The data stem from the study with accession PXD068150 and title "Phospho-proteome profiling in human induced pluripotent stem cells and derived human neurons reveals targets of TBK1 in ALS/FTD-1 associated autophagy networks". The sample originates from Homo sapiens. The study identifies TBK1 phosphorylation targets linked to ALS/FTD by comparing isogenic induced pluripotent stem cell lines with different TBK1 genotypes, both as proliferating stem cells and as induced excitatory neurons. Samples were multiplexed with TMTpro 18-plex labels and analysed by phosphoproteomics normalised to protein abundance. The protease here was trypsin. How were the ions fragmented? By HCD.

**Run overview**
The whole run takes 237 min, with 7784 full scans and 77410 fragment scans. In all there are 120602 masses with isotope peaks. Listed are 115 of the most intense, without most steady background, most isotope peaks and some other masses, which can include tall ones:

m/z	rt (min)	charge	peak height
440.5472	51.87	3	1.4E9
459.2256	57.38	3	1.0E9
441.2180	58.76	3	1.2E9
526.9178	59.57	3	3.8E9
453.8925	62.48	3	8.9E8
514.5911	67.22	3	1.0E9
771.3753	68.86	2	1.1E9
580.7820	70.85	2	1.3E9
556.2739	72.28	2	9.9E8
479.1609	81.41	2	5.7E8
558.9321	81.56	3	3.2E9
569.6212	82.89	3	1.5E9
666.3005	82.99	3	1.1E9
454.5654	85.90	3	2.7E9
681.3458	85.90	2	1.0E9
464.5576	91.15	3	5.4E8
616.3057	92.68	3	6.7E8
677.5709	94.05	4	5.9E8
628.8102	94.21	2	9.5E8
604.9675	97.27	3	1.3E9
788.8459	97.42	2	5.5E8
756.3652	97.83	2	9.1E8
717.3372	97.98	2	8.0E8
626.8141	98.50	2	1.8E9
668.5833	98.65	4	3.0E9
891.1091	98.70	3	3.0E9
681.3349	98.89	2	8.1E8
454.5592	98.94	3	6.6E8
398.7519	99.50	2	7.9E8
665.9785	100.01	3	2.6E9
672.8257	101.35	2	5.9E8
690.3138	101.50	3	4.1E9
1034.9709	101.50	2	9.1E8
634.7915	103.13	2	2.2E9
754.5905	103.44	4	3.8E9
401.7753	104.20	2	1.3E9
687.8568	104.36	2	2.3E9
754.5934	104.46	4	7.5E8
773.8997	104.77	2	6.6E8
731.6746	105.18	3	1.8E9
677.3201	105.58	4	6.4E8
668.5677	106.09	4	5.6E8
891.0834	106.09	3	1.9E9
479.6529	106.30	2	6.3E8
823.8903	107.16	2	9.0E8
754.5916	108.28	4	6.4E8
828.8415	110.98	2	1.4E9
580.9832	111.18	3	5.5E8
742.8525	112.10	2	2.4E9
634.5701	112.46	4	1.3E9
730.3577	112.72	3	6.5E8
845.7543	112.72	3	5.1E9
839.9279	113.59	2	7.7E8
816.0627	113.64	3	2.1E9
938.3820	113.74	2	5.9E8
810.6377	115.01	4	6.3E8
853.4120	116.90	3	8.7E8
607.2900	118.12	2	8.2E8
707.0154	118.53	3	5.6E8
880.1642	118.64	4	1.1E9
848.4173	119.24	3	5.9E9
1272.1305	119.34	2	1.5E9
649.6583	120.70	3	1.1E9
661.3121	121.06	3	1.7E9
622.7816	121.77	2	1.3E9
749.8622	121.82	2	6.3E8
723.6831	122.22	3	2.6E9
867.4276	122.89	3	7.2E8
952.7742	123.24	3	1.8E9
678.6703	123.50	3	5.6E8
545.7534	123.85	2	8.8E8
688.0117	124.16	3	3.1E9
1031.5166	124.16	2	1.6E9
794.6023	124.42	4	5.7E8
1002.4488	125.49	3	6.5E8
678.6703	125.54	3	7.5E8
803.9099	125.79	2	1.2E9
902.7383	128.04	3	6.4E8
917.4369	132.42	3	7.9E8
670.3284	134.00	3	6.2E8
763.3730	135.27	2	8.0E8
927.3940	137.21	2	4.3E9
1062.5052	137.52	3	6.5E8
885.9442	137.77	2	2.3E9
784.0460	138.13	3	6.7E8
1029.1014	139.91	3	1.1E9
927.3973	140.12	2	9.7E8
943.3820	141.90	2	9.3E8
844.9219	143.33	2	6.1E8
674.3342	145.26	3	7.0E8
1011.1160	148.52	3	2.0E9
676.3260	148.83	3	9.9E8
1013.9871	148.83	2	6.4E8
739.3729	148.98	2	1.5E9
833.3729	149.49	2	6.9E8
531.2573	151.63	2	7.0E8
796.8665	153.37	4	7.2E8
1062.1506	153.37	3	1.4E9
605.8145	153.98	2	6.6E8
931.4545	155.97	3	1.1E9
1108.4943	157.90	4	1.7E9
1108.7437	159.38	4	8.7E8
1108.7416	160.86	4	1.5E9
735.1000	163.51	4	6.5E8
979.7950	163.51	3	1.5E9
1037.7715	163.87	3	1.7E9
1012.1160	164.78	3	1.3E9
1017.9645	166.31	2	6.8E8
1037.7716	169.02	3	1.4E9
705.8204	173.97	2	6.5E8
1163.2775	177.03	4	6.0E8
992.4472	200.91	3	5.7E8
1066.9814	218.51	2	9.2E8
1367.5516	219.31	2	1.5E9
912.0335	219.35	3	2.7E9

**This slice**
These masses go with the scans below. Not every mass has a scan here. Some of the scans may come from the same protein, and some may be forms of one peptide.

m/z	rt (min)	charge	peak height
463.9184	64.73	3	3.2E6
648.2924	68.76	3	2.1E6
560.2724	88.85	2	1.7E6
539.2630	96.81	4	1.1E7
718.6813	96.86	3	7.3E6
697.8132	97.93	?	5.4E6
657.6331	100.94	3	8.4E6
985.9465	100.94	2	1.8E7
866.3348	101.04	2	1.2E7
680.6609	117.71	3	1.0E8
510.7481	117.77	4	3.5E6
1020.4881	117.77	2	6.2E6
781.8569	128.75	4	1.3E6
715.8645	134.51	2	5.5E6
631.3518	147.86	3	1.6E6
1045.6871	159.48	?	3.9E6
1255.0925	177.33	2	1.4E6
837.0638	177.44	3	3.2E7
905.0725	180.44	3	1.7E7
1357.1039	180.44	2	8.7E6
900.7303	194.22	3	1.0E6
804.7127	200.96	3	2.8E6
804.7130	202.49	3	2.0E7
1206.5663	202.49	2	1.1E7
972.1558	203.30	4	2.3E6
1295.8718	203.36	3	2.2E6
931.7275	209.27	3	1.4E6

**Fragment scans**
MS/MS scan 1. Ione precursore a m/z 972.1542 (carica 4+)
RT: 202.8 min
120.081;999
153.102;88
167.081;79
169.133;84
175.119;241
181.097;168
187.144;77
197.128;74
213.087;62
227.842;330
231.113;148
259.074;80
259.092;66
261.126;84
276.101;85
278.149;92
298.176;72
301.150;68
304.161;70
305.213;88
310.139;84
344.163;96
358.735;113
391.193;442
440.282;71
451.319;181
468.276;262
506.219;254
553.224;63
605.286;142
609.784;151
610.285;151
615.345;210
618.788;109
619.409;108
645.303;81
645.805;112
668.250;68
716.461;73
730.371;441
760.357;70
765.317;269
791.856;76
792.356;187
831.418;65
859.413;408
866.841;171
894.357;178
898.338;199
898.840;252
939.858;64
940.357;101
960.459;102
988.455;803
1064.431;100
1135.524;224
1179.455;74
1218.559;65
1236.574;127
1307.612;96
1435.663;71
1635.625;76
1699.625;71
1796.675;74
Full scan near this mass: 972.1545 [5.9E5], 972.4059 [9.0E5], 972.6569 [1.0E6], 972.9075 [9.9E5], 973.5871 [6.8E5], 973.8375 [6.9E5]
Ions assigned:
  175.119 y1 +R
  304.161 y2 +E
  391.193 y3 +S
  506.219 y4 +D
  605.286 y5 +V
  765.317 y6 +C[Carbamidomethyl]
  894.357 y7 +E
  898.338 y15^2
  468.276 b1 +[TMTpro]-Y
  615.345 b2 +F
  730.371 b3 +D
  859.413 b4 +E
  988.455 b5 +E
  1135.524 b6 +F
  1236.574 b7 +T
  1307.612 b8 +A
  1435.663 b9 +Q
  1064.431 y9-64
  1179.455 y10-64
  939.858 y16-98^2
  1218.559 b7-18
  440.282 a1
  831.418 a4
  960.459 a5
  213.087 internal-PD
  259.092 internal-EE
  261.126 internal-M[Oxidation]I
  276.101 internal-QM[Oxidation]
  301.150 internal-TAQ
  310.139 internal-PPD
  553.224 internal-PPDQD
  668.250 internal-PPDQDD
  120.081 imm(F)
  305.213 tag ion
  898.840 y15^2 iso1
  940.357 y16-98^2 iso1
Candidates, best first:
#1 [TMTpro]-YFDEEFTAQM[Oxidation]ITIT[Phospho]PPDQDDSM[Oxidation]EC[Carbamidomethyl]VDSER, 0.90
Protein: RAC-alpha serine/threonine-protein kinase (AKT1, P31749)

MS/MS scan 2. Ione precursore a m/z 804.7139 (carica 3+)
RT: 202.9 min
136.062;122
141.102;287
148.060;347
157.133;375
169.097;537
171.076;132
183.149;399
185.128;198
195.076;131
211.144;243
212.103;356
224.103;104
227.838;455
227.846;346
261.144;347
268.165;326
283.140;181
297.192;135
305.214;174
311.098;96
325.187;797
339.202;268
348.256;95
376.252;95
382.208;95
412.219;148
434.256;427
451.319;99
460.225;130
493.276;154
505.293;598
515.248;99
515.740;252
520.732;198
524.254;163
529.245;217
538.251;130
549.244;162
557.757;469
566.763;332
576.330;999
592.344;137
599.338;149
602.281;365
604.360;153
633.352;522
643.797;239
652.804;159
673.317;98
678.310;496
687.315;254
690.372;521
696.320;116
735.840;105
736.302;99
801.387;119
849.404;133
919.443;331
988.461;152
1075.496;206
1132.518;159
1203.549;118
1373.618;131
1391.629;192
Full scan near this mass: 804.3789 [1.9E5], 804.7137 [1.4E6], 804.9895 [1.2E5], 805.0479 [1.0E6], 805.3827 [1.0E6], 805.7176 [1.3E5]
Ions assigned:
  148.060 y1 +E
  261.144 y2 +L
  599.338 y6
  434.256 b1 +[TMTpro]-E
  505.293 b2 +A
  576.330 b3 +A
  633.352 b4 +G
  690.372 b5 +G
  919.443 b7 +ND
  988.461 b8-98
  1075.496 b9-98
  1132.518 b10-98
  1203.549 b11-98
  1391.629 b13-98
  268.165 internal-PAV
  283.140 internal-NPA
  325.187 internal-PIN
  339.202 internal-PAVA
  382.208 internal-NPAV
  412.219 internal-SPIN
  493.276 internal-PINPA
  592.344 internal-PINPAV
  305.214 tag ion
Candidates, best first:
#1 [TMTpro]-EAAGGNDS[Phospho]SGATSPINPAVALE, 0.65
#2 [TMTpro]-EAAGGNDSS[Phospho]GATSPINPAVALE, 0.35
These differ only in where the modification sits.
Protein: Neural cell adhesion molecule L1 (L1CAM, P32004)

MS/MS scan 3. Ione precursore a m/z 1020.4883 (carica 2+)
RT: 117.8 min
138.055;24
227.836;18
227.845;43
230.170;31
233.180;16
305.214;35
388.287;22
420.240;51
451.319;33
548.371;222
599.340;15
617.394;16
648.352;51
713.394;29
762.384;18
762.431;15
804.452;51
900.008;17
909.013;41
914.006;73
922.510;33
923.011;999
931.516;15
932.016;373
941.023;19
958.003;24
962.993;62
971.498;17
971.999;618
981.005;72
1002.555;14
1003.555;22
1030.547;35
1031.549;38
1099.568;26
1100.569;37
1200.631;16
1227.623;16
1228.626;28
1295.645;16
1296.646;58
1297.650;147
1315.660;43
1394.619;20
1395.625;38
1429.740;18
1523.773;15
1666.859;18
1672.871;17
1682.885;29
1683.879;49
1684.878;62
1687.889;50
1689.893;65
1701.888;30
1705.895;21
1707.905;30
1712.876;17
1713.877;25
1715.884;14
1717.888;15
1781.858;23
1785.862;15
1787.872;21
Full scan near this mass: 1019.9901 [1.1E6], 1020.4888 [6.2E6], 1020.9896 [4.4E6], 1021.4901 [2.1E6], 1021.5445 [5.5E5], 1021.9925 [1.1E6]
Ions assigned:
  451.319 y1 +K[TMTpro]
  548.371 y2 +P
  420.240 b1 +[TMTpro]-D
  648.352 b3 +LD
  804.452 b4 +R
  1030.547 b6 +PE
  617.394 y3-98
  1099.568 b7-98
  1227.623 b8-98
  1394.619 b9-98
  1002.555 a6
  971.498 parent-98^2
  305.214 tag ion
  1031.549 b6 iso1
Candidates, best first:
#1 [TMTpro]-DLDRPES[Phospho]QS[Phospho]PK[TMTpro], 0.90
Protein: General transcription factor 3C polypeptide 2 (GTF3C2, Q8WUA4)

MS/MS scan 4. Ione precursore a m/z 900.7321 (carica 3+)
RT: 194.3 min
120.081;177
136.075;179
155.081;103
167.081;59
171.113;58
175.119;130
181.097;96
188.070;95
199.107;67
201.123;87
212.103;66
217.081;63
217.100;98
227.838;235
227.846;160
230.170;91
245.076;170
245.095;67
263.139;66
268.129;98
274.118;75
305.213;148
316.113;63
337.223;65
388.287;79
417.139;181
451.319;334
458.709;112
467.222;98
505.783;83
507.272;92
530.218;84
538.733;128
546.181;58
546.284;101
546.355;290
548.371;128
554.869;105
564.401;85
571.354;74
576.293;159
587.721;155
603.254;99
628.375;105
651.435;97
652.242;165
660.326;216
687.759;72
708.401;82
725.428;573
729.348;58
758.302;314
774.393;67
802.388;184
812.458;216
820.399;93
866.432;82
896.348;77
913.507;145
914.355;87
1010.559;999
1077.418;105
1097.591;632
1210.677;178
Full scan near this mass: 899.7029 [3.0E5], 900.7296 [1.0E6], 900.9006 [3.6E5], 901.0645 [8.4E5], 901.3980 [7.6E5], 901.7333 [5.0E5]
Ions assigned:
  175.119 y1 +R
  571.354 y5
  628.375 y6 +G
  725.428 y7 +P
  812.458 y8 +S
  913.507 y9 +T
  1010.559 y10 +P
  505.783 y10^2
  1097.591 y11 +S
  1210.677 y12 +L
  758.302 b4
  708.401 y7-17
  546.284 b3-98
  660.326 b4-98
  914.355 b6-98
  1077.418 b7-98
  155.081 internal-PG
  171.113 internal-PT-28
  181.097 internal-PT-18
  199.107 internal-PT
  201.123 internal-LS
  217.081 internal-DE-28
  245.076 internal-DE
  316.113 internal-DEA
  136.075 imm(Y)
  305.213 tag ion
Candidates, best first:
#1 [TMTpro]-GS[Phospho]DNS[Phospho]SYDEALSPTSPGPLSVR, 0.55
#2 [TMTpro]-GS[Phospho]DNSS[Phospho]YDEALSPTSPGPLSVR, 0.40
These differ only in where the modification sits.
Protein: Polyhomeotic-like protein 1 (PHC1, P78364)

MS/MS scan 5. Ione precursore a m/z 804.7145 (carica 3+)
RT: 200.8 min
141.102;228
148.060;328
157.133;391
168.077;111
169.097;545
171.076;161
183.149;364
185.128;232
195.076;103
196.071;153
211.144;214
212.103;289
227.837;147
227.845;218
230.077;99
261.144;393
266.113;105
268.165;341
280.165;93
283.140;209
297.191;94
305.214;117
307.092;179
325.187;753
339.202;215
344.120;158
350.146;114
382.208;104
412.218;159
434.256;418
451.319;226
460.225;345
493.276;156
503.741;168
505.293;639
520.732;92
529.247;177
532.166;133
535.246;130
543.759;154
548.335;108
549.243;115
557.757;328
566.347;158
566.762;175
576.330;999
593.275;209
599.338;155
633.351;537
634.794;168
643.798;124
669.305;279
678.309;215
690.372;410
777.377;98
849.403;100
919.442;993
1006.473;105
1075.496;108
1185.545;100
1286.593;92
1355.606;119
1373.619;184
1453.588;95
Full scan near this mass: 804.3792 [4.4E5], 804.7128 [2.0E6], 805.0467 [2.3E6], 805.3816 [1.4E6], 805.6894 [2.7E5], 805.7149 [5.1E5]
Ions assigned:
  148.060 y1 +E
  261.144 y2 +L
  599.338 y6
  434.256 b1 +[TMTpro]-E
  505.293 b2 +A
  576.330 b3 +A
  633.351 b4 +G
  690.372 b5 +G
  919.442 b7 +ND
  1006.473 b8 +S
  1075.496 b9-98
  548.335 a3
  268.165 internal-PAV
  283.140 internal-NPA
  325.187 internal-PIN
  339.202 internal-PAVA
  344.120 internal-GGND
  382.208 internal-NPAV
  412.218 internal-SPIN
  493.276 internal-PINPA
  305.214 tag ion
Candidates, best first:
#1 [TMTpro]-EAAGGNDSS[Phospho]GATSPINPAVALE, 0.80
#2 [TMTpro]-EAAGGNDSSGATS[Phospho]PINPAVALE, 0.15
These differ only in where the modification sits.
Protein: Neural cell adhesion molecule L1 (L1CAM, P32004)

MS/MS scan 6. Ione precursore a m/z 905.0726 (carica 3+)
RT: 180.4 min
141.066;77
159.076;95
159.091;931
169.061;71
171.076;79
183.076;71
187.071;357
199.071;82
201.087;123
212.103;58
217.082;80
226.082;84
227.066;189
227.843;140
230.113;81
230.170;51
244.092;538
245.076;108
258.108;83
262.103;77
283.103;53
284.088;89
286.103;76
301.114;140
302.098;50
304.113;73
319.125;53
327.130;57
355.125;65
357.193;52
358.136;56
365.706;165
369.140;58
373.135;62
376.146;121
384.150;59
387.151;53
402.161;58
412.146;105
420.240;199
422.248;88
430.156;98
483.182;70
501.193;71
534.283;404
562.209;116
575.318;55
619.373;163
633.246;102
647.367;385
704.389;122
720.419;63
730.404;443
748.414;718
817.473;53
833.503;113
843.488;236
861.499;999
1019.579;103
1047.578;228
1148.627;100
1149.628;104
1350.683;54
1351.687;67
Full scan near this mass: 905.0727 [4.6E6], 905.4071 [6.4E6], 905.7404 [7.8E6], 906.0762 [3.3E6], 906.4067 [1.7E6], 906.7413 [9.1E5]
Ions assigned:
  262.103 y2 +EN
  319.125 y3 +G
  376.146 y4 +G
  562.209 y6 +GE
  633.246 y7 +A
  420.240 b1 +[TMTpro]-D
  534.283 b2 +N
  647.367 b3 +L
  748.414 b4 +T
  861.499 b5 +L
  1047.578 b6 +W
  1148.627 b7 +T
  1350.683 b9 +SD
  244.092 y2-18
  245.076 y2-17
  301.114 y3-18
  302.098 y3-17
  358.136 y4-18
  730.404 b4-18
  843.488 b5-18
  619.373 a3
  720.419 a4
  833.503 a5
  1019.579 a6
  159.076 internal-GE-28
  169.061 internal-GE-18
  183.076 internal-EA-18
  187.071 internal-GE
  199.071 internal-DT-18
  201.087 internal-EA
  212.103 internal-TQ-18
  217.082 internal-DT
  230.113 internal-TQ
  258.108 internal-EAG
  286.103 internal-TSD-18
  304.113 internal-TSD
  373.135 internal-GDEA
  387.151 internal-EAGE
  402.161 internal-DTQG
  430.156 internal-QGDE
  159.091 imm(W)
  1149.628 b7 iso1
  1351.687 b9 iso1
Candidates, best first:
#1 [TMTpro]-DNLTLWTSDTQGDEAEAGEGGEN, 0.99
Protein: 14-3-3 protein zeta/delta (YWHAZ, P63104)

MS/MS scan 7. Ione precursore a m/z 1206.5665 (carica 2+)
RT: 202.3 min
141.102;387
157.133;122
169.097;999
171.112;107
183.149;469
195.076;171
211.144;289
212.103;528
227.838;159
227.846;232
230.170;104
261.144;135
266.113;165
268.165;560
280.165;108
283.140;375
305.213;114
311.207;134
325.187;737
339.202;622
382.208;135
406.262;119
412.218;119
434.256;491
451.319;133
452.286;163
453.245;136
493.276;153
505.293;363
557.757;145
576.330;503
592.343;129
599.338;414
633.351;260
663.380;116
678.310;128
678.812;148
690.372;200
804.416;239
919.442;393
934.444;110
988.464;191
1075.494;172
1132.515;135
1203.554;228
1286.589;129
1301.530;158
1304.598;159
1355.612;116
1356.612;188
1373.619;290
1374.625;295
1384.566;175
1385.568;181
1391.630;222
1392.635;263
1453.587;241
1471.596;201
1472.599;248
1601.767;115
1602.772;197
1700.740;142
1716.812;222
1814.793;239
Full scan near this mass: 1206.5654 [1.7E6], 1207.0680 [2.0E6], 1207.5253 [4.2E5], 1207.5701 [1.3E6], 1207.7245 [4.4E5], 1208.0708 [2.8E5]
Ions assigned:
  261.144 y2 +LE
  599.338 y6
  434.256 b1 +[TMTpro]-E
  505.293 b2 +A
  576.330 b3 +A
  633.351 b4 +G
  690.372 b5 +G
  804.416 b6 +N
  919.442 b7 +D
  1301.530 b11
  988.464 b8-98
  1075.494 b9-98
  1132.515 b10-98
  1203.554 b11-98
  1304.598 b12-98
  1384.566 b12-18
  1391.630 b13-98
  1471.596 b13-18
  1601.767 b15-98
  406.262 a1
  268.165 internal-PAV
  283.140 internal-NPA
  325.187 internal-PIN
  339.202 internal-PAVA
  382.208 internal-NPAV
  412.218 internal-SPIN
  452.286 internal-PAVAL
  493.276 internal-PINPA
  592.343 internal-PINPAV
  305.213 tag ion
  1385.568 b12-18 iso1
  1392.635 b13-98 iso1
  1472.599 b13-18 iso1
  1602.772 b15-98 iso1
Candidates, best first:
#1 [TMTpro]-EAAGGNDS[Phospho]SGATSPINPAVALE, 0.70
#2 [TMTpro]-EAAGGNDSS[Phospho]GATSPINPAVALE, 0.30
These differ only in where the modification sits.
Protein: Neural cell adhesion molecule L1 (L1CAM, P32004)

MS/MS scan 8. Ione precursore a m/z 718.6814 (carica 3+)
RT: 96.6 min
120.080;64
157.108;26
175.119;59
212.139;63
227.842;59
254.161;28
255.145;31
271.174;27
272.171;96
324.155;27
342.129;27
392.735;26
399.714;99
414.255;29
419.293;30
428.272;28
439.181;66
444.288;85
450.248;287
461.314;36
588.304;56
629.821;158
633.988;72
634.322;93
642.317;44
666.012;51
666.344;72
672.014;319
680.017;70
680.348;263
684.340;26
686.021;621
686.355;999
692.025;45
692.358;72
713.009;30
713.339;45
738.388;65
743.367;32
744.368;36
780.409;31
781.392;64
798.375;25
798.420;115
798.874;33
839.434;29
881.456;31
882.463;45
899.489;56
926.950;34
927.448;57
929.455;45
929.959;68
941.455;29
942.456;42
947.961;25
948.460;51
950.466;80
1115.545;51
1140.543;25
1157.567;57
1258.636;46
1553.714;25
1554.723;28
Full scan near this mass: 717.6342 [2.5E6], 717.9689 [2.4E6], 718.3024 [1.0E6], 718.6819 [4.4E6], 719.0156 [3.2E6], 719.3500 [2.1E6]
Ions assigned:
  175.119 y1 +R
  272.171 y2 +P
  428.272 y3 +R
  798.420 y7
  399.714 y7^2
  461.314 b1 +[TMTpro]-R
  392.735 b4^2 +PPE
  899.489 b5 +D
  450.248 b5^2
  588.304 b7^2 +FE
  157.108 y1-18
  254.161 y2-18
  255.145 y2-17
  684.340 y6-17
  780.409 y7-18
  781.392 y7-17
  881.456 y8-98
  1157.567 y10-98
  798.375 y14-98^2
  271.174 b2-17^2
  882.463 b5-17
  1258.636 b8-98
  629.821 b8-98^2
  686.021 parent-98^3
  713.009 parent-17^3
  324.155 internal-PPE
  342.129 internal-PED
  439.181 internal-PPED
  120.080 imm(F)
  686.355 parent-98^3 iso1
  713.339 parent-17^3 iso1
  798.874 y14-98^2 iso1
Candidates, best first:
#1 [TMTpro]-RPPEDFET[Phospho]PSGERPR, 0.99
Protein: General transcription factor 3C polypeptide 2 (GTF3C2, Q8WUA4)

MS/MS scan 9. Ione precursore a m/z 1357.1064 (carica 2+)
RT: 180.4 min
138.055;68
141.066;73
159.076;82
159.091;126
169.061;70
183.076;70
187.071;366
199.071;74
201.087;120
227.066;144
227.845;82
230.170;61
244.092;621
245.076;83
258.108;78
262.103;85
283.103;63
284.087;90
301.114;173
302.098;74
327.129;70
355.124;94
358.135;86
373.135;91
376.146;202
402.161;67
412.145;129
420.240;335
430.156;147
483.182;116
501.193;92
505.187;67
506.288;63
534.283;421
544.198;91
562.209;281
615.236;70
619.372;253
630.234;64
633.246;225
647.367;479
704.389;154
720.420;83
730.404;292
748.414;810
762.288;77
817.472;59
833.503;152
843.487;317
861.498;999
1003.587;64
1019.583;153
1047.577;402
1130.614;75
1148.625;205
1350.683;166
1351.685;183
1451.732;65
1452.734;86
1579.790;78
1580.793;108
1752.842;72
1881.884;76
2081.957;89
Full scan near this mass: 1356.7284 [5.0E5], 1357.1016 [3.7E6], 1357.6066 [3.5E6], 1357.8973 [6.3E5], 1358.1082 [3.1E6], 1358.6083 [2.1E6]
The same neutral mass as scan 6, at another charge and at about the same time. The peaks in common include scan 6's b5, b6, b7, b9, y2, y4, y6 and y7.
Ions assigned:
  262.103 y2 +EN
  376.146 y4 +GG
  505.187 y5 +E
  562.209 y6 +G
  633.246 y7 +A
  762.288 y8 +E
  420.240 b1 +[TMTpro]-D
  534.283 b2 +N
  647.367 b3 +L
  748.414 b4 +T
  861.498 b5 +L
  1047.577 b6 +W
  1148.625 b7 +T
  1350.683 b9 +SD
  1451.732 b10 +T
  1579.790 b11 +Q
  244.092 y2-18
  245.076 y2-17
  301.114 y3-18
  302.098 y3-17
  358.135 y4-18
  544.198 y6-18
  615.236 y7-18
  730.404 b4-18
  843.487 b5-18
  1130.614 b7-18
  506.288 a2
  619.372 a3
  720.420 a4
  833.503 a5
  1019.583 a6
  159.076 internal-GE-28
  169.061 internal-GE-18
  183.076 internal-EA-18
  187.071 internal-GE
  201.087 internal-EA
  258.108 internal-EAG
  373.135 internal-GDEA
  402.161 internal-DTQG
  430.156 internal-QGDE
  159.091 imm(W)
  1351.685 b9 iso1
  1452.734 b10 iso1
  1580.793 b11 iso1
Candidates, best first:
#1 [TMTpro]-DNLTLWTSDTQGDEAEAGEGGEN, 0.99
Protein: 14-3-3 protein zeta/delta (YWHAZ, P63104)

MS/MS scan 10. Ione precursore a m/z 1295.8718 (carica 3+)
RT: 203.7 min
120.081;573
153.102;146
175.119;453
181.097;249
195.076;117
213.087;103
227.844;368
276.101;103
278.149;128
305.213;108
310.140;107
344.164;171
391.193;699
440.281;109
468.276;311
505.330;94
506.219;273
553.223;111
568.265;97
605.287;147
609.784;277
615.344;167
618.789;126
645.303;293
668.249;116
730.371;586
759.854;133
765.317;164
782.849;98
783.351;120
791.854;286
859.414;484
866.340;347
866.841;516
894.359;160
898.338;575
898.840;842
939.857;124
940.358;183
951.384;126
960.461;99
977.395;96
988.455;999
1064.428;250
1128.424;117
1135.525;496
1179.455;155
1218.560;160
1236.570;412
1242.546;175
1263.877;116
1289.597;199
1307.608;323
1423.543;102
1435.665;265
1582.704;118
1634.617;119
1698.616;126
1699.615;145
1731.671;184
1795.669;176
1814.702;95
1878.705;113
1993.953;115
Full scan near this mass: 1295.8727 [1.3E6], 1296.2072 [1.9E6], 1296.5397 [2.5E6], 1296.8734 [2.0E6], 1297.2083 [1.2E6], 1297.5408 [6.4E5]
Same neutral mass as scan 1, in a different charge state. Recurring here: that scan's b9, y1, y3, y4, y5, y6, y7 and y15^2.
Ions assigned:
  175.119 y1 +R
  391.193 y3 +SE
  506.219 y4 +D
  605.287 y5 +V
  765.317 y6 +C[Carbamidomethyl]
  894.359 y7 +E
  1128.424 y9 +SM[Oxidation]
  1698.616 y14
  1795.669 y15 +P
  898.338 y15^2
  468.276 b1 +[TMTpro]-Y
  615.344 b2 +F
  730.371 b3 +D
  859.414 b4 +E
  988.455 b5 +E
  1135.525 b6 +F
  1236.570 b7 +T
  1307.608 b8 +A
  1435.665 b9 +Q
  1582.704 b10 +M[Oxidation]
  977.395 y8-64
  1064.428 y9-64
  1179.455 y10-64
  1634.617 y14-64
  1731.671 y15-64
  866.340 y15-64^2
  1878.705 y16-98
  939.857 y16-98^2
  1218.560 b7-18
  1289.597 b8-18
  440.281 a1
  960.461 a5
  213.087 internal-PD
  276.101 internal-QM[Oxidation]
  310.140 internal-PPD
  553.223 internal-PPDQD
  668.249 internal-PPDQDD
  120.081 imm(F)
  305.213 tag ion
  866.841 y15-64^2 iso1
  898.840 y15^2 iso1
  940.358 y16-98^2 iso1
  1699.615 y14 iso1
Candidates, best first:
#1 [TMTpro]-YFDEEFTAQM[Oxidation]ITIT[Phospho]PPDQDDSM[Oxidation]EC[Carbamidomethyl]VDSER, 0.95
Protein: RAC-alpha serine/threonine-protein kinase (AKT1, P31749)

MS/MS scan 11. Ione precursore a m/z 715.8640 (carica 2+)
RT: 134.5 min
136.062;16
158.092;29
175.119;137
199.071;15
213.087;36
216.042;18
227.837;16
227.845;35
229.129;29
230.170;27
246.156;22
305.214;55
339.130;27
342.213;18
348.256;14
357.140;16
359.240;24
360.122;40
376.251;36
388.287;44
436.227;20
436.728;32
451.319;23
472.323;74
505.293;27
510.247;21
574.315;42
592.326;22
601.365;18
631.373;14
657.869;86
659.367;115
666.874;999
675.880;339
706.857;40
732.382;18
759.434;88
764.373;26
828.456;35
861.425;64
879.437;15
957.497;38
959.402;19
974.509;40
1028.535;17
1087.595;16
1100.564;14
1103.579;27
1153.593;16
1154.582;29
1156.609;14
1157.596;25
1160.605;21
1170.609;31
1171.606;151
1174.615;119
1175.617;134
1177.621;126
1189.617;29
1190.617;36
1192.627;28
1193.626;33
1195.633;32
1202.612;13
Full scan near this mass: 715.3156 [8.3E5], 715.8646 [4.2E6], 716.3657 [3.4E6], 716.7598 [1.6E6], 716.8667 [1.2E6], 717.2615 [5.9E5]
Ions assigned:
  175.119 y1 +R
  246.156 y2 +A
  359.240 y3 +L
  472.323 y4 +L
  601.365 y5 +E
  759.434 y7 +GT
  376.251 b1 +[TMTpro]-A
  505.293 b2 +E
  959.402 b6
  158.092 y1-17
  229.129 y2-17
  342.213 y3-17
  828.456 y8-98
  957.497 y9-98
  574.315 b3-98
  732.382 b5-98
  861.425 b6-98
  974.509 b7-98
  1087.595 b8-98
  348.256 a1
  666.874 parent-98^2
  706.857 parent-18^2
  305.214 tag ion
Candidates, best first:
#1 [TMTpro]-AES[Phospho]GTELLAR, 0.95
Protein: DNA repair protein XRCC2 (XRCC2, O43543)

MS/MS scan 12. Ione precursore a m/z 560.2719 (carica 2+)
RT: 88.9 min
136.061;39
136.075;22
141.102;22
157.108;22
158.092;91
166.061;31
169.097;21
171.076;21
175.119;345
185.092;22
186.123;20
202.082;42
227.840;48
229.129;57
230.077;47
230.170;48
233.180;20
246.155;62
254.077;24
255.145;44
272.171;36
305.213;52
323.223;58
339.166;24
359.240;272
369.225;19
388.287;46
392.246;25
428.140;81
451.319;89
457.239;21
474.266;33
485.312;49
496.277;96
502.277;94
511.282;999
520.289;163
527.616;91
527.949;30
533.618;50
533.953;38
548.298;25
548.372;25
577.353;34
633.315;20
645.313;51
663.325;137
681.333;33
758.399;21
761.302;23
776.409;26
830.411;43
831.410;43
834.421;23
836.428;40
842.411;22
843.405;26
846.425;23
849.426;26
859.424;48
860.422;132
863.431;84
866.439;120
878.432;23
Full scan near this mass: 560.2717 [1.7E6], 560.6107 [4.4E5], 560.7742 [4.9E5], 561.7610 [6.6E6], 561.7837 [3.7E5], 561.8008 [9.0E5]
Ions assigned:
  175.119 y1 +R
  246.155 y2 +A
  359.240 y3 +I
  474.266 y4 +D
  392.246 b1 +[TMTpro]-S
  761.302 b4 +S[Phospho]SD
  157.108 y1-18
  158.092 y1-17
  229.129 y2-17
  457.239 y4-17
  548.298 b3-98
  663.325 b4-98
  776.409 b5-98
  511.282 parent-98^2
  305.213 tag ion
Candidates, best first:
#1 [TMTpro]-SS[Phospho]SDIAR, 0.45
#2 [TMTpro]-SSS[Phospho]DIAR, 0.40
#3 [TMTpro]-SS[Phospho]SDLAR, 0.10
Protein: Polyhomeotic-like protein 1 (PHC1, P78364) (or a close relative)

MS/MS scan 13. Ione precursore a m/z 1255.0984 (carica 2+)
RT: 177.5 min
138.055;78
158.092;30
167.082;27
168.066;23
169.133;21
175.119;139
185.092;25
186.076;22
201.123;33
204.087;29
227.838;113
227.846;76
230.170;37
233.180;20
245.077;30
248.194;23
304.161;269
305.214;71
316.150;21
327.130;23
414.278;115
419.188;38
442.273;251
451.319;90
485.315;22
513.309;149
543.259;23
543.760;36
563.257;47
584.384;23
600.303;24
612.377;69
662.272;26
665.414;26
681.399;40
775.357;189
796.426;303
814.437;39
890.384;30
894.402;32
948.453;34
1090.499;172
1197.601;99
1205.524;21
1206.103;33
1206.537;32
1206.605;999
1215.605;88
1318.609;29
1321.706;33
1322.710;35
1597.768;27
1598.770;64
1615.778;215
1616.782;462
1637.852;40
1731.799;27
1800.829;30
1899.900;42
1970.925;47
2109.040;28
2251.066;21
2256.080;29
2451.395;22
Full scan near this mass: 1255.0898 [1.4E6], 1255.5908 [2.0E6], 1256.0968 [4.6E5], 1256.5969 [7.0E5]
Ions assigned:
  175.119 y1 +R
  304.161 y2 +E
  419.188 y3 +D
  662.272 y5 +NE
  775.357 y6 +L
  890.384 y7 +D
  1090.499 y9 +SL
  1205.524 y10 +D
  1318.609 y11 +L
  1615.778 y14 +PSI
  442.273 b1 +[TMTpro]-H
  513.309 b2 +A
  612.377 b3 +V
  894.402 b5 +S[Phospho]D
  158.092 y1-17
  1597.768 y14-18
  681.399 b4-98
  796.426 b5-98
  1321.706 b10-98
  414.278 a1
  485.315 a2
  584.384 a3
  1206.103 parent-98^2
  167.082 internal-PS-18
  185.092 internal-PS
  201.123 internal-SI
  245.077 internal-ED
  316.150 internal-LDS
  305.214 tag ion
  1322.710 b10-98 iso1
Candidates, best first:
#1 [TMTpro]-HAVS[Phospho]DPSILDSLDLNEDER, 0.99
Protein: Eukaryotic translation initiation factor 2 subunit 1 (EIF2S1, P05198)

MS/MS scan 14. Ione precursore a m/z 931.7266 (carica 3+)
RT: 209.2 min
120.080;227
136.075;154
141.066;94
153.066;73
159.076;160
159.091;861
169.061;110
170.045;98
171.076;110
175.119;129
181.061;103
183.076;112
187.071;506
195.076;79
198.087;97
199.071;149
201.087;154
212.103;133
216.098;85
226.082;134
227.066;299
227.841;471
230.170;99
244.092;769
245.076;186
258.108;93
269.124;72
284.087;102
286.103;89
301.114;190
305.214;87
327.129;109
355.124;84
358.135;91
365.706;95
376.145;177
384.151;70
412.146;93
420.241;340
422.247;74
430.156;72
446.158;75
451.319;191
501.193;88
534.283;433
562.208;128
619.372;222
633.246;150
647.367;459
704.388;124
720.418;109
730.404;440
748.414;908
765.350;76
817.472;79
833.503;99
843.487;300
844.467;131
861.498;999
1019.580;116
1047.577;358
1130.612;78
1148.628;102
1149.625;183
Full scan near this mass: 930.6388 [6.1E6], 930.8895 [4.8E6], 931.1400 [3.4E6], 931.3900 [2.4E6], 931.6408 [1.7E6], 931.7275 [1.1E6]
Compared with scan 9, this peptide measures about 79.96 Da heavier. Shared peaks include that scan's b3, b4, b5, b6, b7, y4, y6 and y7.
Ions assigned:
  376.145 y4
  562.208 y6 +GE
  633.246 y7 +A
  420.241 b1 +[TMTpro]-D
  534.283 b2 +N
  647.367 b3 +L
  748.414 b4 +T
  861.498 b5 +L
  1047.577 b6 +W
  1148.628 b7 +T
  244.092 y2-18
  245.076 y2-17
  301.114 y3-18
  358.135 y4-18
  730.404 b4-18
  843.487 b5-18
  844.467 b5-17
  1130.612 b7-18
  619.372 a3
  720.418 a4
  833.503 a5
  1019.580 a6
  159.076 internal-GE-28
  169.061 internal-GE-18
  183.076 internal-EA-18
  187.071 internal-GE
  201.087 internal-EA
  258.108 internal-EAG
  430.156 internal-QGDE
  159.091 imm(W)
  305.214 tag ion
Candidates, best first:
#1 [TMTpro]-DNLTLWTS[Phospho]DTQGDEAEAGEGGEN, 0.55
#2 [TMTpro]-DNLTLWTSDT[Phospho]QGDEAEAGEGGEN, 0.30
These differ only in where the modification sits.
Protein: 14-3-3 protein zeta/delta (YWHAZ, P63104)

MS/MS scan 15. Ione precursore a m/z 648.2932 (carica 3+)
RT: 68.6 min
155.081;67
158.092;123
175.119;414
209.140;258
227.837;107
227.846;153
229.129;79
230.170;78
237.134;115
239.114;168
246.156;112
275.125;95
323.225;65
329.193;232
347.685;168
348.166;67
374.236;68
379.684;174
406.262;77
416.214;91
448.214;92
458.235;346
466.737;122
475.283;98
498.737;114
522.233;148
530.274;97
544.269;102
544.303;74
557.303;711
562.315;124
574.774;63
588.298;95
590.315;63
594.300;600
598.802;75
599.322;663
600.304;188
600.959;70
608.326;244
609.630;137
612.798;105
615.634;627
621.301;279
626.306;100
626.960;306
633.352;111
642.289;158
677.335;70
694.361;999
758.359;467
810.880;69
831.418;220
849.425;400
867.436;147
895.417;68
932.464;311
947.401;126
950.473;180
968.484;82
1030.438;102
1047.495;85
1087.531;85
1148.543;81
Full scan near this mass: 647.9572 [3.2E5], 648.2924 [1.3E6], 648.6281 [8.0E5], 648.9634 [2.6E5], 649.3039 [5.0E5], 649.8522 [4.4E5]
Ions assigned:
  175.119 y1 +R
  246.156 y2 +A
  522.233 y4 +EM[Oxidation]
  621.301 y5 +V
  758.359 y6 +H
  379.684 y6^2
  895.417 y7 +H
  448.214 y7^2
  498.737 y8^2 +T
  642.289 y11^2 +ATD
  947.401 b6
  158.092 y1-17
  229.129 y2-17
  329.193 y3-64
  458.235 y4-64
  557.303 y5-64
  694.361 y6-64
  347.685 y6-64^2
  831.418 y7-64
  416.214 y7-64^2
  932.464 y8-64
  466.737 y8-64^2
  1047.495 y9-64
  1148.543 y10-64
  475.283 b2-98
  562.315 b3-98
  633.352 b4-98
  849.425 b6-98
  950.473 b7-98
  1030.438 b7-18
  1087.531 b8-98
  544.269 b8-98^2
  612.798 b9-98^2
  615.634 parent-98^3
  626.960 parent-64^3
Candidates, best first:
#1 [TMTpro]-S[Phospho]TSATDTHHVEM[Oxidation]AR, 0.75
#2 [TMTpro]-STS[Phospho]ATDTHHVEM[Oxidation]AR, 0.15
#3 [TMTpro]-ST[Phospho]SATDTHHVEM[Oxidation]AR, 0.05
These differ only in where the modification sits.
Protein: Branched-chain alpha-ketoacid dehydrogenase kinase (BCKDK, O14874)

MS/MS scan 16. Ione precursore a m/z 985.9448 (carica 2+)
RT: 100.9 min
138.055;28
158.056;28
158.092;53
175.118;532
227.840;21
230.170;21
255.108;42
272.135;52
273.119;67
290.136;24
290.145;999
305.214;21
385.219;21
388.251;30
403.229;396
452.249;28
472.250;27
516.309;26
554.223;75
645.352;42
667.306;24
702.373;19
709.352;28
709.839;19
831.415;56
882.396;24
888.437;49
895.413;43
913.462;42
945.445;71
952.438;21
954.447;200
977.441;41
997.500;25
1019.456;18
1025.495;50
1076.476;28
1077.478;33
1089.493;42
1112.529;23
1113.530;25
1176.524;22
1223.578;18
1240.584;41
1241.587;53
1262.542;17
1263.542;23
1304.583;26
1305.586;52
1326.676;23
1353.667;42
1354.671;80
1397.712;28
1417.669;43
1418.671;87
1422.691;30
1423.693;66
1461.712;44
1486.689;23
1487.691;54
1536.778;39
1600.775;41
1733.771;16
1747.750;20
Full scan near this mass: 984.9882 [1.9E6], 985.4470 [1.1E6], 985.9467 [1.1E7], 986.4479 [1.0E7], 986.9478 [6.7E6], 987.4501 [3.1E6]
Ions assigned:
  175.118 y1 +R
  290.145 y2 +D
  403.229 y3 +L
  554.223 y4 +C[Trioxidation]
  667.306 y5 +L
  882.396 y7 +SQ
  1019.456 y8 +H
  1076.476 y9 +G
  1262.542 y11 +GE
  452.249 b1 +[TMTpro]-M[Oxidation]
  709.352 b3 +QE
  895.413 b5 +GE
  952.438 b6 +G
  1089.493 b7 +H
  1176.524 b8 +S
  1304.583 b9 +Q
  1417.669 b10 +L
  158.092 y1-17
  272.135 y2-18
  273.119 y2-17
  385.219 y3-18
  516.309 b2-64
  645.352 b3-64
  702.373 b4-64
  831.415 b5-64
  888.437 b6-64
  1025.495 b7-64
  1112.529 b8-64
  1240.584 b9-64
  1353.667 b10-64
  305.214 tag ion
  1077.478 y9 iso1
  1113.530 b8-64 iso1
  1241.587 b9-64 iso1
  1263.542 y11 iso1
Candidates, best first:
#1 [TMTpro]-M[Oxidation]QEGEGHSQLC[Trioxidation]LDR, 0.90
Protein: General transcription factor 3C polypeptide 2 (GTF3C2, Q8WUA4)

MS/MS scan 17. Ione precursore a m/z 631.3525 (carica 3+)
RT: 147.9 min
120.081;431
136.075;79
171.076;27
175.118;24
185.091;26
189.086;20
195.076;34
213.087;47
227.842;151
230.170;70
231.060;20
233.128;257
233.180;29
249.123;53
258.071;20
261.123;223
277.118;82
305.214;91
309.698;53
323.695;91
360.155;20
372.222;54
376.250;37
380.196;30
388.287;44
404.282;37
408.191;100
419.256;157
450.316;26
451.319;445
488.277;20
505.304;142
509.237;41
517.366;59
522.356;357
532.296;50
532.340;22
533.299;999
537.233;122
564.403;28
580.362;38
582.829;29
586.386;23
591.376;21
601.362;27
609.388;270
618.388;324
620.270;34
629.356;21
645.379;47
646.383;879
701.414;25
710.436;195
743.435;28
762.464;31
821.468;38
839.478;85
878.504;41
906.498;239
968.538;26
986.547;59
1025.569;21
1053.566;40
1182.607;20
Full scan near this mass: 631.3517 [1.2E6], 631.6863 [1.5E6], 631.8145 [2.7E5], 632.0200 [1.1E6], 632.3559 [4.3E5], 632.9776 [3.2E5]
Ions assigned:
  451.319 y1 +K[TMTpro]
  522.356 y2 +A
  609.388 y3 +S
  710.436 y4 +T
  839.478 y5 +E
  986.547 y6 +F
  419.256 b1 +[TMTpro]-N
  533.299 b2 +N
  646.383 b3 +I
  743.435 b4 +P
  906.498 b5 +Y
  1053.566 b6 +F
  1182.607 b7 +E
  591.376 y3-18
  821.468 y5-18
  968.538 y6-18
  629.356 b3-17
  505.304 a2
  618.388 a3
  878.504 a5
  1025.569 a6
  171.076 internal-TS-18
  189.086 internal-TS
  233.128 internal-PY-28
  249.123 internal-FE-28
  261.123 internal-PY
  277.118 internal-FE
  408.191 internal-PYF
  537.233 internal-PYFE
  120.081 imm(F)
  136.075 imm(Y)
  305.214 tag ion
Candidates, best first:
#1 [TMTpro]-NNIPYFETSAK[TMTpro], 0.99
Protein: Ras-related protein Rab-7a (RAB7A, P51149)

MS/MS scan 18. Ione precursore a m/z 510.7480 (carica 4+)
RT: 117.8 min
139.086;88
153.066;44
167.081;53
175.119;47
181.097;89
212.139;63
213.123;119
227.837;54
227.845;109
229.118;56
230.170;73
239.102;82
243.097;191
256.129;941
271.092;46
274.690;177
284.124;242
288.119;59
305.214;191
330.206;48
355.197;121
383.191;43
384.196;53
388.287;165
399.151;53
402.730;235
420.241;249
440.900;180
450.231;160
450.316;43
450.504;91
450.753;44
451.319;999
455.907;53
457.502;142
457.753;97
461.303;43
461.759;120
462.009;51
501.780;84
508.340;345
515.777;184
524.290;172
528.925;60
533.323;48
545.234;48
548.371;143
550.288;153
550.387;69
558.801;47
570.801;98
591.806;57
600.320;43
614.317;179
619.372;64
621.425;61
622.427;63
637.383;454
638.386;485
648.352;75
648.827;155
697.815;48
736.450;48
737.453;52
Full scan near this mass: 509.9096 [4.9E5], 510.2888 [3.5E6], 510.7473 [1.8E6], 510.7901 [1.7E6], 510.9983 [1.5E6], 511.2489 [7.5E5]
The same neutral mass as scan 3, at another charge and at about the same time. Recurring here: that scan's b1, b3, y1 and y2.
Ions assigned:
  451.319 y1 +K[TMTpro]
  548.371 y2 +P
  274.690 y2^2
  420.241 b1 +[TMTpro]-D
  533.323 b2 +L
  648.352 b3 +D
  402.730 b4^2 +R
  515.777 b6^2 +PE
  550.288 b7-98^2
  614.317 b8-98^2
  697.815 b9-98^2
  305.214 tag ion
Candidates, best first:
#1 [TMTpro]-DLDRPES[Phospho]QS[Phospho]PK[TMTpro], 0.99
Protein: General transcription factor 3C polypeptide 2 (GTF3C2, Q8WUA4)

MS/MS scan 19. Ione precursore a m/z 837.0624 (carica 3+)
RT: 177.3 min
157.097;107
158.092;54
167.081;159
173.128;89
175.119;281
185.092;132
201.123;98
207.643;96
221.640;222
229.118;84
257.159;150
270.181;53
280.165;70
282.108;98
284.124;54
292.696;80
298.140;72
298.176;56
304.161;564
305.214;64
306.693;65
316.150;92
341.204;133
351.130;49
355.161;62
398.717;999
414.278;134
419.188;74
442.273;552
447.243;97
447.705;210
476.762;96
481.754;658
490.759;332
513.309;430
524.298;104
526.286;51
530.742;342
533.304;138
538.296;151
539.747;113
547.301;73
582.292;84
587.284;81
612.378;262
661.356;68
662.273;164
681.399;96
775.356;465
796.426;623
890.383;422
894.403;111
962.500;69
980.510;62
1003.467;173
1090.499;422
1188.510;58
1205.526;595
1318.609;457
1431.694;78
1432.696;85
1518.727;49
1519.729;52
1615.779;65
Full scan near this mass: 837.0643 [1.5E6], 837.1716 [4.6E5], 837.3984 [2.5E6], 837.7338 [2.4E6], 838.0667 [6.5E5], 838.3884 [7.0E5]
The same neutral mass as scan 13, at another charge and at about the same time. Shared peaks include that scan's y3, y5, y6, y7, y9, y10, y11 and y14.
Ions assigned:
  175.119 y1 +R
  304.161 y2 +E
  419.188 y3 +D
  662.273 y5 +NE
  775.356 y6 +L
  890.383 y7 +D
  1003.467 y8 +L
  1090.499 y9 +S
  1205.526 y10 +D
  1318.609 y11 +L
  1431.694 y12 +I
  1518.727 y13 +S
  1615.779 y14 +P
  442.273 b1 +[TMTpro]-H
  221.640 b1^2
  513.309 b2 +A
  257.159 b2^2
  612.378 b3 +V
  306.693 b3^2
  894.403 b5 +S[Phospho]D
  447.705 b5^2
  539.747 b7^2 +PS
  158.092 y1-17
  1188.510 y10-17
  681.399 b4-98
  341.204 b4-98^2
  796.426 b5-98
  398.717 b5-98^2
  447.243 b6-98^2
  980.510 b7-98
  490.759 b7-98^2
  530.742 b7-18^2
  547.301 b8-98^2
  587.284 b8-18^2
  661.356 b10-98^2
  414.278 a1
  157.097 internal-PS-28
  167.081 internal-PS-18
  173.128 internal-SI-28
  185.092 internal-PS
  201.123 internal-SI
  229.118 internal-LD
  280.165 internal-PSI-18
  298.140 internal-LDS-18
  298.176 internal-PSI
  316.150 internal-LDS
  526.286 internal-PSILD
  305.214 tag ion
  1432.696 y12 iso1
  1519.729 y13 iso1
Candidates, best first:
#1 [TMTpro]-HAVS[Phospho]DPSILDSLDLNEDER, 0.99
Protein: Eukaryotic translation initiation factor 2 subunit 1 (EIF2S1, P05198)

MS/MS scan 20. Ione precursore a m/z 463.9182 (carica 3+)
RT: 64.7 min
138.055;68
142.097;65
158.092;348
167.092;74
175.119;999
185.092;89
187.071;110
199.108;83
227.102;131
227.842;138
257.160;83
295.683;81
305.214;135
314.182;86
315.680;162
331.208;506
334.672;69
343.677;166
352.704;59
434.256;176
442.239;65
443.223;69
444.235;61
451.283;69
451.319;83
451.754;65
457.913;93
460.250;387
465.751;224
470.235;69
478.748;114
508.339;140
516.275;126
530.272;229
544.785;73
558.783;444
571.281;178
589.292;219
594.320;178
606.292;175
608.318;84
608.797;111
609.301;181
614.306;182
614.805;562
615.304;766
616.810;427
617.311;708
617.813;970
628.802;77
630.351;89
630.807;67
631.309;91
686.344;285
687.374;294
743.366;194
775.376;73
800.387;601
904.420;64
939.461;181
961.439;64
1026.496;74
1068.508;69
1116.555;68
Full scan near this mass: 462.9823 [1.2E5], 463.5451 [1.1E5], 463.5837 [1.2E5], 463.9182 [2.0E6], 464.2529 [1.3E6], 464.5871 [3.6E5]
Ions assigned:
  175.119 y1 +R
  331.208 y3 +GV
  460.250 y4 +E
  589.292 y5 +E
  686.344 y6 +P
  343.677 y6^2
  743.366 y7 +G
  800.387 y8 +G
  478.748 y9^2 +R
  434.256 b1 +[TMTpro]-E
  295.683 b2^2 +R
  352.704 b4^2 +GG
  465.751 b6^2 +PE
  530.272 b7^2 +E
  1116.555 b8 +G
  558.783 b8^2
  608.318 b9^2 +V
  158.092 y1-17
  257.160 y2-17
  314.182 y3-17
  442.239 y4-18
  443.223 y4-17
  571.281 y5-18
  334.672 y6-18^2
  939.461 y9-17
  470.235 y9-17^2
  630.351 b3-17
  315.680 b3-17^2
  687.374 b4-17
  457.913 parent-18^3
  187.071 internal-EG
  199.108 internal-PE-28
  227.102 internal-PE
  305.214 tag ion
Candidates, best first:
#1 [TMTpro]-ERGGPEEGVR, 0.99
Protein: Nuclear receptor coactivator 5 (NCOA5, Q9HCD5)

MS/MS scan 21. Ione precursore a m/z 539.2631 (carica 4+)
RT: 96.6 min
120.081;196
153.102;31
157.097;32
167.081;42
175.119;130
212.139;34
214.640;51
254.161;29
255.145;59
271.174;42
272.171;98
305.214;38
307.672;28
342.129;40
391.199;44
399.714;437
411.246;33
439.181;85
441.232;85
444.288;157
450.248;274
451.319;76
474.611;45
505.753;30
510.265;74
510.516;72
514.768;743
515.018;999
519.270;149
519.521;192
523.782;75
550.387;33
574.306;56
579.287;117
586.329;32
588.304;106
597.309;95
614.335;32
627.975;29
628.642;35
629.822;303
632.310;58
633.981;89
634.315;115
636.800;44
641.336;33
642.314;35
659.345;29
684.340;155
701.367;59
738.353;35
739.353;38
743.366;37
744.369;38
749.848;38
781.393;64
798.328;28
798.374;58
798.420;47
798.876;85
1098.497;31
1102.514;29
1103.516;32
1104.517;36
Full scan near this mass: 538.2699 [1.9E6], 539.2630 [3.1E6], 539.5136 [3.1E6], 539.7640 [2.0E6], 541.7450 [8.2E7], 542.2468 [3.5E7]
The same neutral mass as scan 8, in a different charge state and at about the same time. The peaks in common include scan 8's b5^2, b7^2, y1, y2, y7 and y7^2.
Ions assigned:
  175.119 y1 +R
  272.171 y2 +P
  214.640 y3^2 +R
  614.335 y5 +GE
  307.672 y5^2
  701.367 y6 +S
  798.420 y7 +P
  399.714 y7^2
  450.248 b5^2
  523.782 b6^2 +F
  588.304 b7^2 +E
  254.161 y2-18
  255.145 y2-17
  411.246 y3-17
  597.309 y5-17
  684.340 y6-17
  781.393 y7-17
  391.199 y7-17^2
  441.232 y8-98^2
  505.753 y9-98^2
  579.287 y10-98^2
  636.800 y11-98^2
  749.848 y13-98^2
  798.374 y14-98^2
  271.174 b2-17^2
  629.822 b8-98^2
  514.768 parent-98^4
  342.129 internal-PED
  439.181 internal-PPED
  120.081 imm(F)
  305.214 tag ion
  515.018 parent-98^4 iso1
  798.876 y14-98^2 iso1
Candidates, best first:
#1 [TMTpro]-RPPEDFET[Phospho]PSGERPR, 0.99
Protein: General transcription factor 3C polypeptide 2 (GTF3C2, Q8WUA4)

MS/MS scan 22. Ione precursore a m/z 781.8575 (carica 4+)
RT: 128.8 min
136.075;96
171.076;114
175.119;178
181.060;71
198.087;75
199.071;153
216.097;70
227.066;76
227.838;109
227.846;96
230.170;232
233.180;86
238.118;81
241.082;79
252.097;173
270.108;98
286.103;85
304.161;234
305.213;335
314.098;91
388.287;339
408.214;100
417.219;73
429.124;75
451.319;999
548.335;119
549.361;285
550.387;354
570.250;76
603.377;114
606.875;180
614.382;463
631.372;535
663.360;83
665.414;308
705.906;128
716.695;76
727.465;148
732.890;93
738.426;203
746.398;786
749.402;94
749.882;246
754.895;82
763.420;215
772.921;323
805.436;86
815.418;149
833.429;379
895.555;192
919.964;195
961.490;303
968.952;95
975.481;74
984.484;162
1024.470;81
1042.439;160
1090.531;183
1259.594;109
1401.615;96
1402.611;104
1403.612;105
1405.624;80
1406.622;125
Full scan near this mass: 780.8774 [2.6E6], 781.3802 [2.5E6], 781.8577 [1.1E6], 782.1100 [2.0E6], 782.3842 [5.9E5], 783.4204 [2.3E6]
Ions assigned: no assignments
Candidates, best first: not identified

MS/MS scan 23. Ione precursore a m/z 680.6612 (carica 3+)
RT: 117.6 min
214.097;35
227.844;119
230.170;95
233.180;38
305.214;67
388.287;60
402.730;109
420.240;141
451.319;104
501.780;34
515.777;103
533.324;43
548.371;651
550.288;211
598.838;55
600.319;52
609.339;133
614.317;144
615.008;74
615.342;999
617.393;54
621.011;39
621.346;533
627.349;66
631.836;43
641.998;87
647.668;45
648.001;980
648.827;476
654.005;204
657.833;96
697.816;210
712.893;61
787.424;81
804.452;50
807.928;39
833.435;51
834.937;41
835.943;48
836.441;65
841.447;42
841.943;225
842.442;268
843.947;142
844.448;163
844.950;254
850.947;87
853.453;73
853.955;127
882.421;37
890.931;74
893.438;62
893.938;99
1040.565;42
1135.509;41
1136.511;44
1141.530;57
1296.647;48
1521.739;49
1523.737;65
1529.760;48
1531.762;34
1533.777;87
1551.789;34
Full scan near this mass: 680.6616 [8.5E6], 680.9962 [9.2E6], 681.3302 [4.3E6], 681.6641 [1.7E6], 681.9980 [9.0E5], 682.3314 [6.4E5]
The same neutral mass as scan 3, at another charge and at about the same time. The peaks in common include scan 3's b1, b4, y1 and y2.
Ions assigned:
  451.319 y1 +K[TMTpro]
  548.371 y2 +P
  420.240 b1 +[TMTpro]-D
  533.324 b2 +L
  804.452 b4 +DR
  402.730 b4^2
  515.777 b6^2 +PE
  617.393 y3-98
  787.424 b4-17
  550.288 b7-98^2
  614.317 b8-98^2
  697.816 b9-98^2
  648.001 parent-98^3
  305.214 tag ion
Candidates, best first:
#1 [TMTpro]-DLDRPES[Phospho]QS[Phospho]PK[TMTpro], 0.99
Protein: General transcription factor 3C polypeptide 2 (GTF3C2, Q8WUA4)

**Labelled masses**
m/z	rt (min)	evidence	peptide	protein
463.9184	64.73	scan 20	[TMTpro]-ERGGPEEGVR	NCOA5
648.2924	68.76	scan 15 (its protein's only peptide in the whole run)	[TMTpro]-S[Phospho]TSATDTHHVEM[Oxidation]AR (site uncertain)	BCKDK (rests on one peptide)
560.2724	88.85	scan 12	[TMTpro]-SS[Phospho]SDIAR (site uncertain)	PHC1 (or a close relative)
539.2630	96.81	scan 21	[TMTpro]-RPPEDFET[Phospho]PSGERPR	GTF3C2
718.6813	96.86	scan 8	[TMTpro]-RPPEDFET[Phospho]PSGERPR	GTF3C2
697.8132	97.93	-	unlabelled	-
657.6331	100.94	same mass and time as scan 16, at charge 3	[TMTpro]-M[Oxidation]QEGEGHSQLC[Trioxidation]LDR	GTF3C2
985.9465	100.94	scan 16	[TMTpro]-M[Oxidation]QEGEGHSQLC[Trioxidation]LDR	GTF3C2
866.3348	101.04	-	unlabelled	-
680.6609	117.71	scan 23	[TMTpro]-DLDRPES[Phospho]QS[Phospho]PK[TMTpro]	GTF3C2
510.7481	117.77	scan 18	[TMTpro]-DLDRPES[Phospho]QS[Phospho]PK[TMTpro]	GTF3C2
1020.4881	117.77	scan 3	[TMTpro]-DLDRPES[Phospho]QS[Phospho]PK[TMTpro]	GTF3C2
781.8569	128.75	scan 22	unlabelled	-
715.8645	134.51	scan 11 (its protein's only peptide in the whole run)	[TMTpro]-AES[Phospho]GTELLAR	XRCC2 (rests on one peptide)
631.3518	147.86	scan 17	[TMTpro]-NNIPYFETSAK[TMTpro]	RAB7A
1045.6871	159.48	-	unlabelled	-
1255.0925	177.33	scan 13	[TMTpro]-HAVS[Phospho]DPSILDSLDLNEDER	EIF2S1
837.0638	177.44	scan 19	[TMTpro]-HAVS[Phospho]DPSILDSLDLNEDER	EIF2S1
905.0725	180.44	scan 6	[TMTpro]-DNLTLWTSDTQGDEAEAGEGGEN	YWHAZ
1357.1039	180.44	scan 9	[TMTpro]-DNLTLWTSDTQGDEAEAGEGGEN	YWHAZ
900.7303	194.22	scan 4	[TMTpro]-GS[Phospho]DNS[Phospho]SYDEALSPTSPGPLSVR (site uncertain)	PHC1
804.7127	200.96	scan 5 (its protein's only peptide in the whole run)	[TMTpro]-EAAGGNDSS[Phospho]GATSPINPAVALE (site uncertain)	L1CAM (rests on one peptide)
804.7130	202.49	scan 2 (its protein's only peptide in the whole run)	[TMTpro]-EAAGGNDS[Phospho]SGATSPINPAVALE (site uncertain)	L1CAM (rests on one peptide)
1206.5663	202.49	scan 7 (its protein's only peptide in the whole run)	[TMTpro]-EAAGGNDS[Phospho]SGATSPINPAVALE (site uncertain)	L1CAM (rests on one peptide)
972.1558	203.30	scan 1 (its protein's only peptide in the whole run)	[TMTpro]-YFDEEFTAQM[Oxidation]ITIT[Phospho]PPDQDDSM[Oxidation]EC[Carbamidomethyl]VDSER	AKT1 (rests on one peptide)
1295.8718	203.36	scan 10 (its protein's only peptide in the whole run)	[TMTpro]-YFDEEFTAQM[Oxidation]ITIT[Phospho]PPDQDDSM[Oxidation]EC[Carbamidomethyl]VDSER	AKT1 (rests on one peptide)
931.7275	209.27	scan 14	[TMTpro]-DNLTLWTS[Phospho]DTQGDEAEAGEGGEN (site uncertain)	YWHAZ

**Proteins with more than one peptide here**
- Scans 3, 8, 16, 18, 21 and 23: 3 peptides of General transcription factor 3C polypeptide 2 (GTF3C2, Q8WUA4). These scans cover residues 159-184 and 818-831 of its 911 residues.
- Scans 4 and 12: 2 peptides of Polyhomeotic-like protein 1 (PHC1, P78364). These scans cover residues 861-867 and 884-905 of its 1004 residues. 1 of the peptides could also come from a close relative.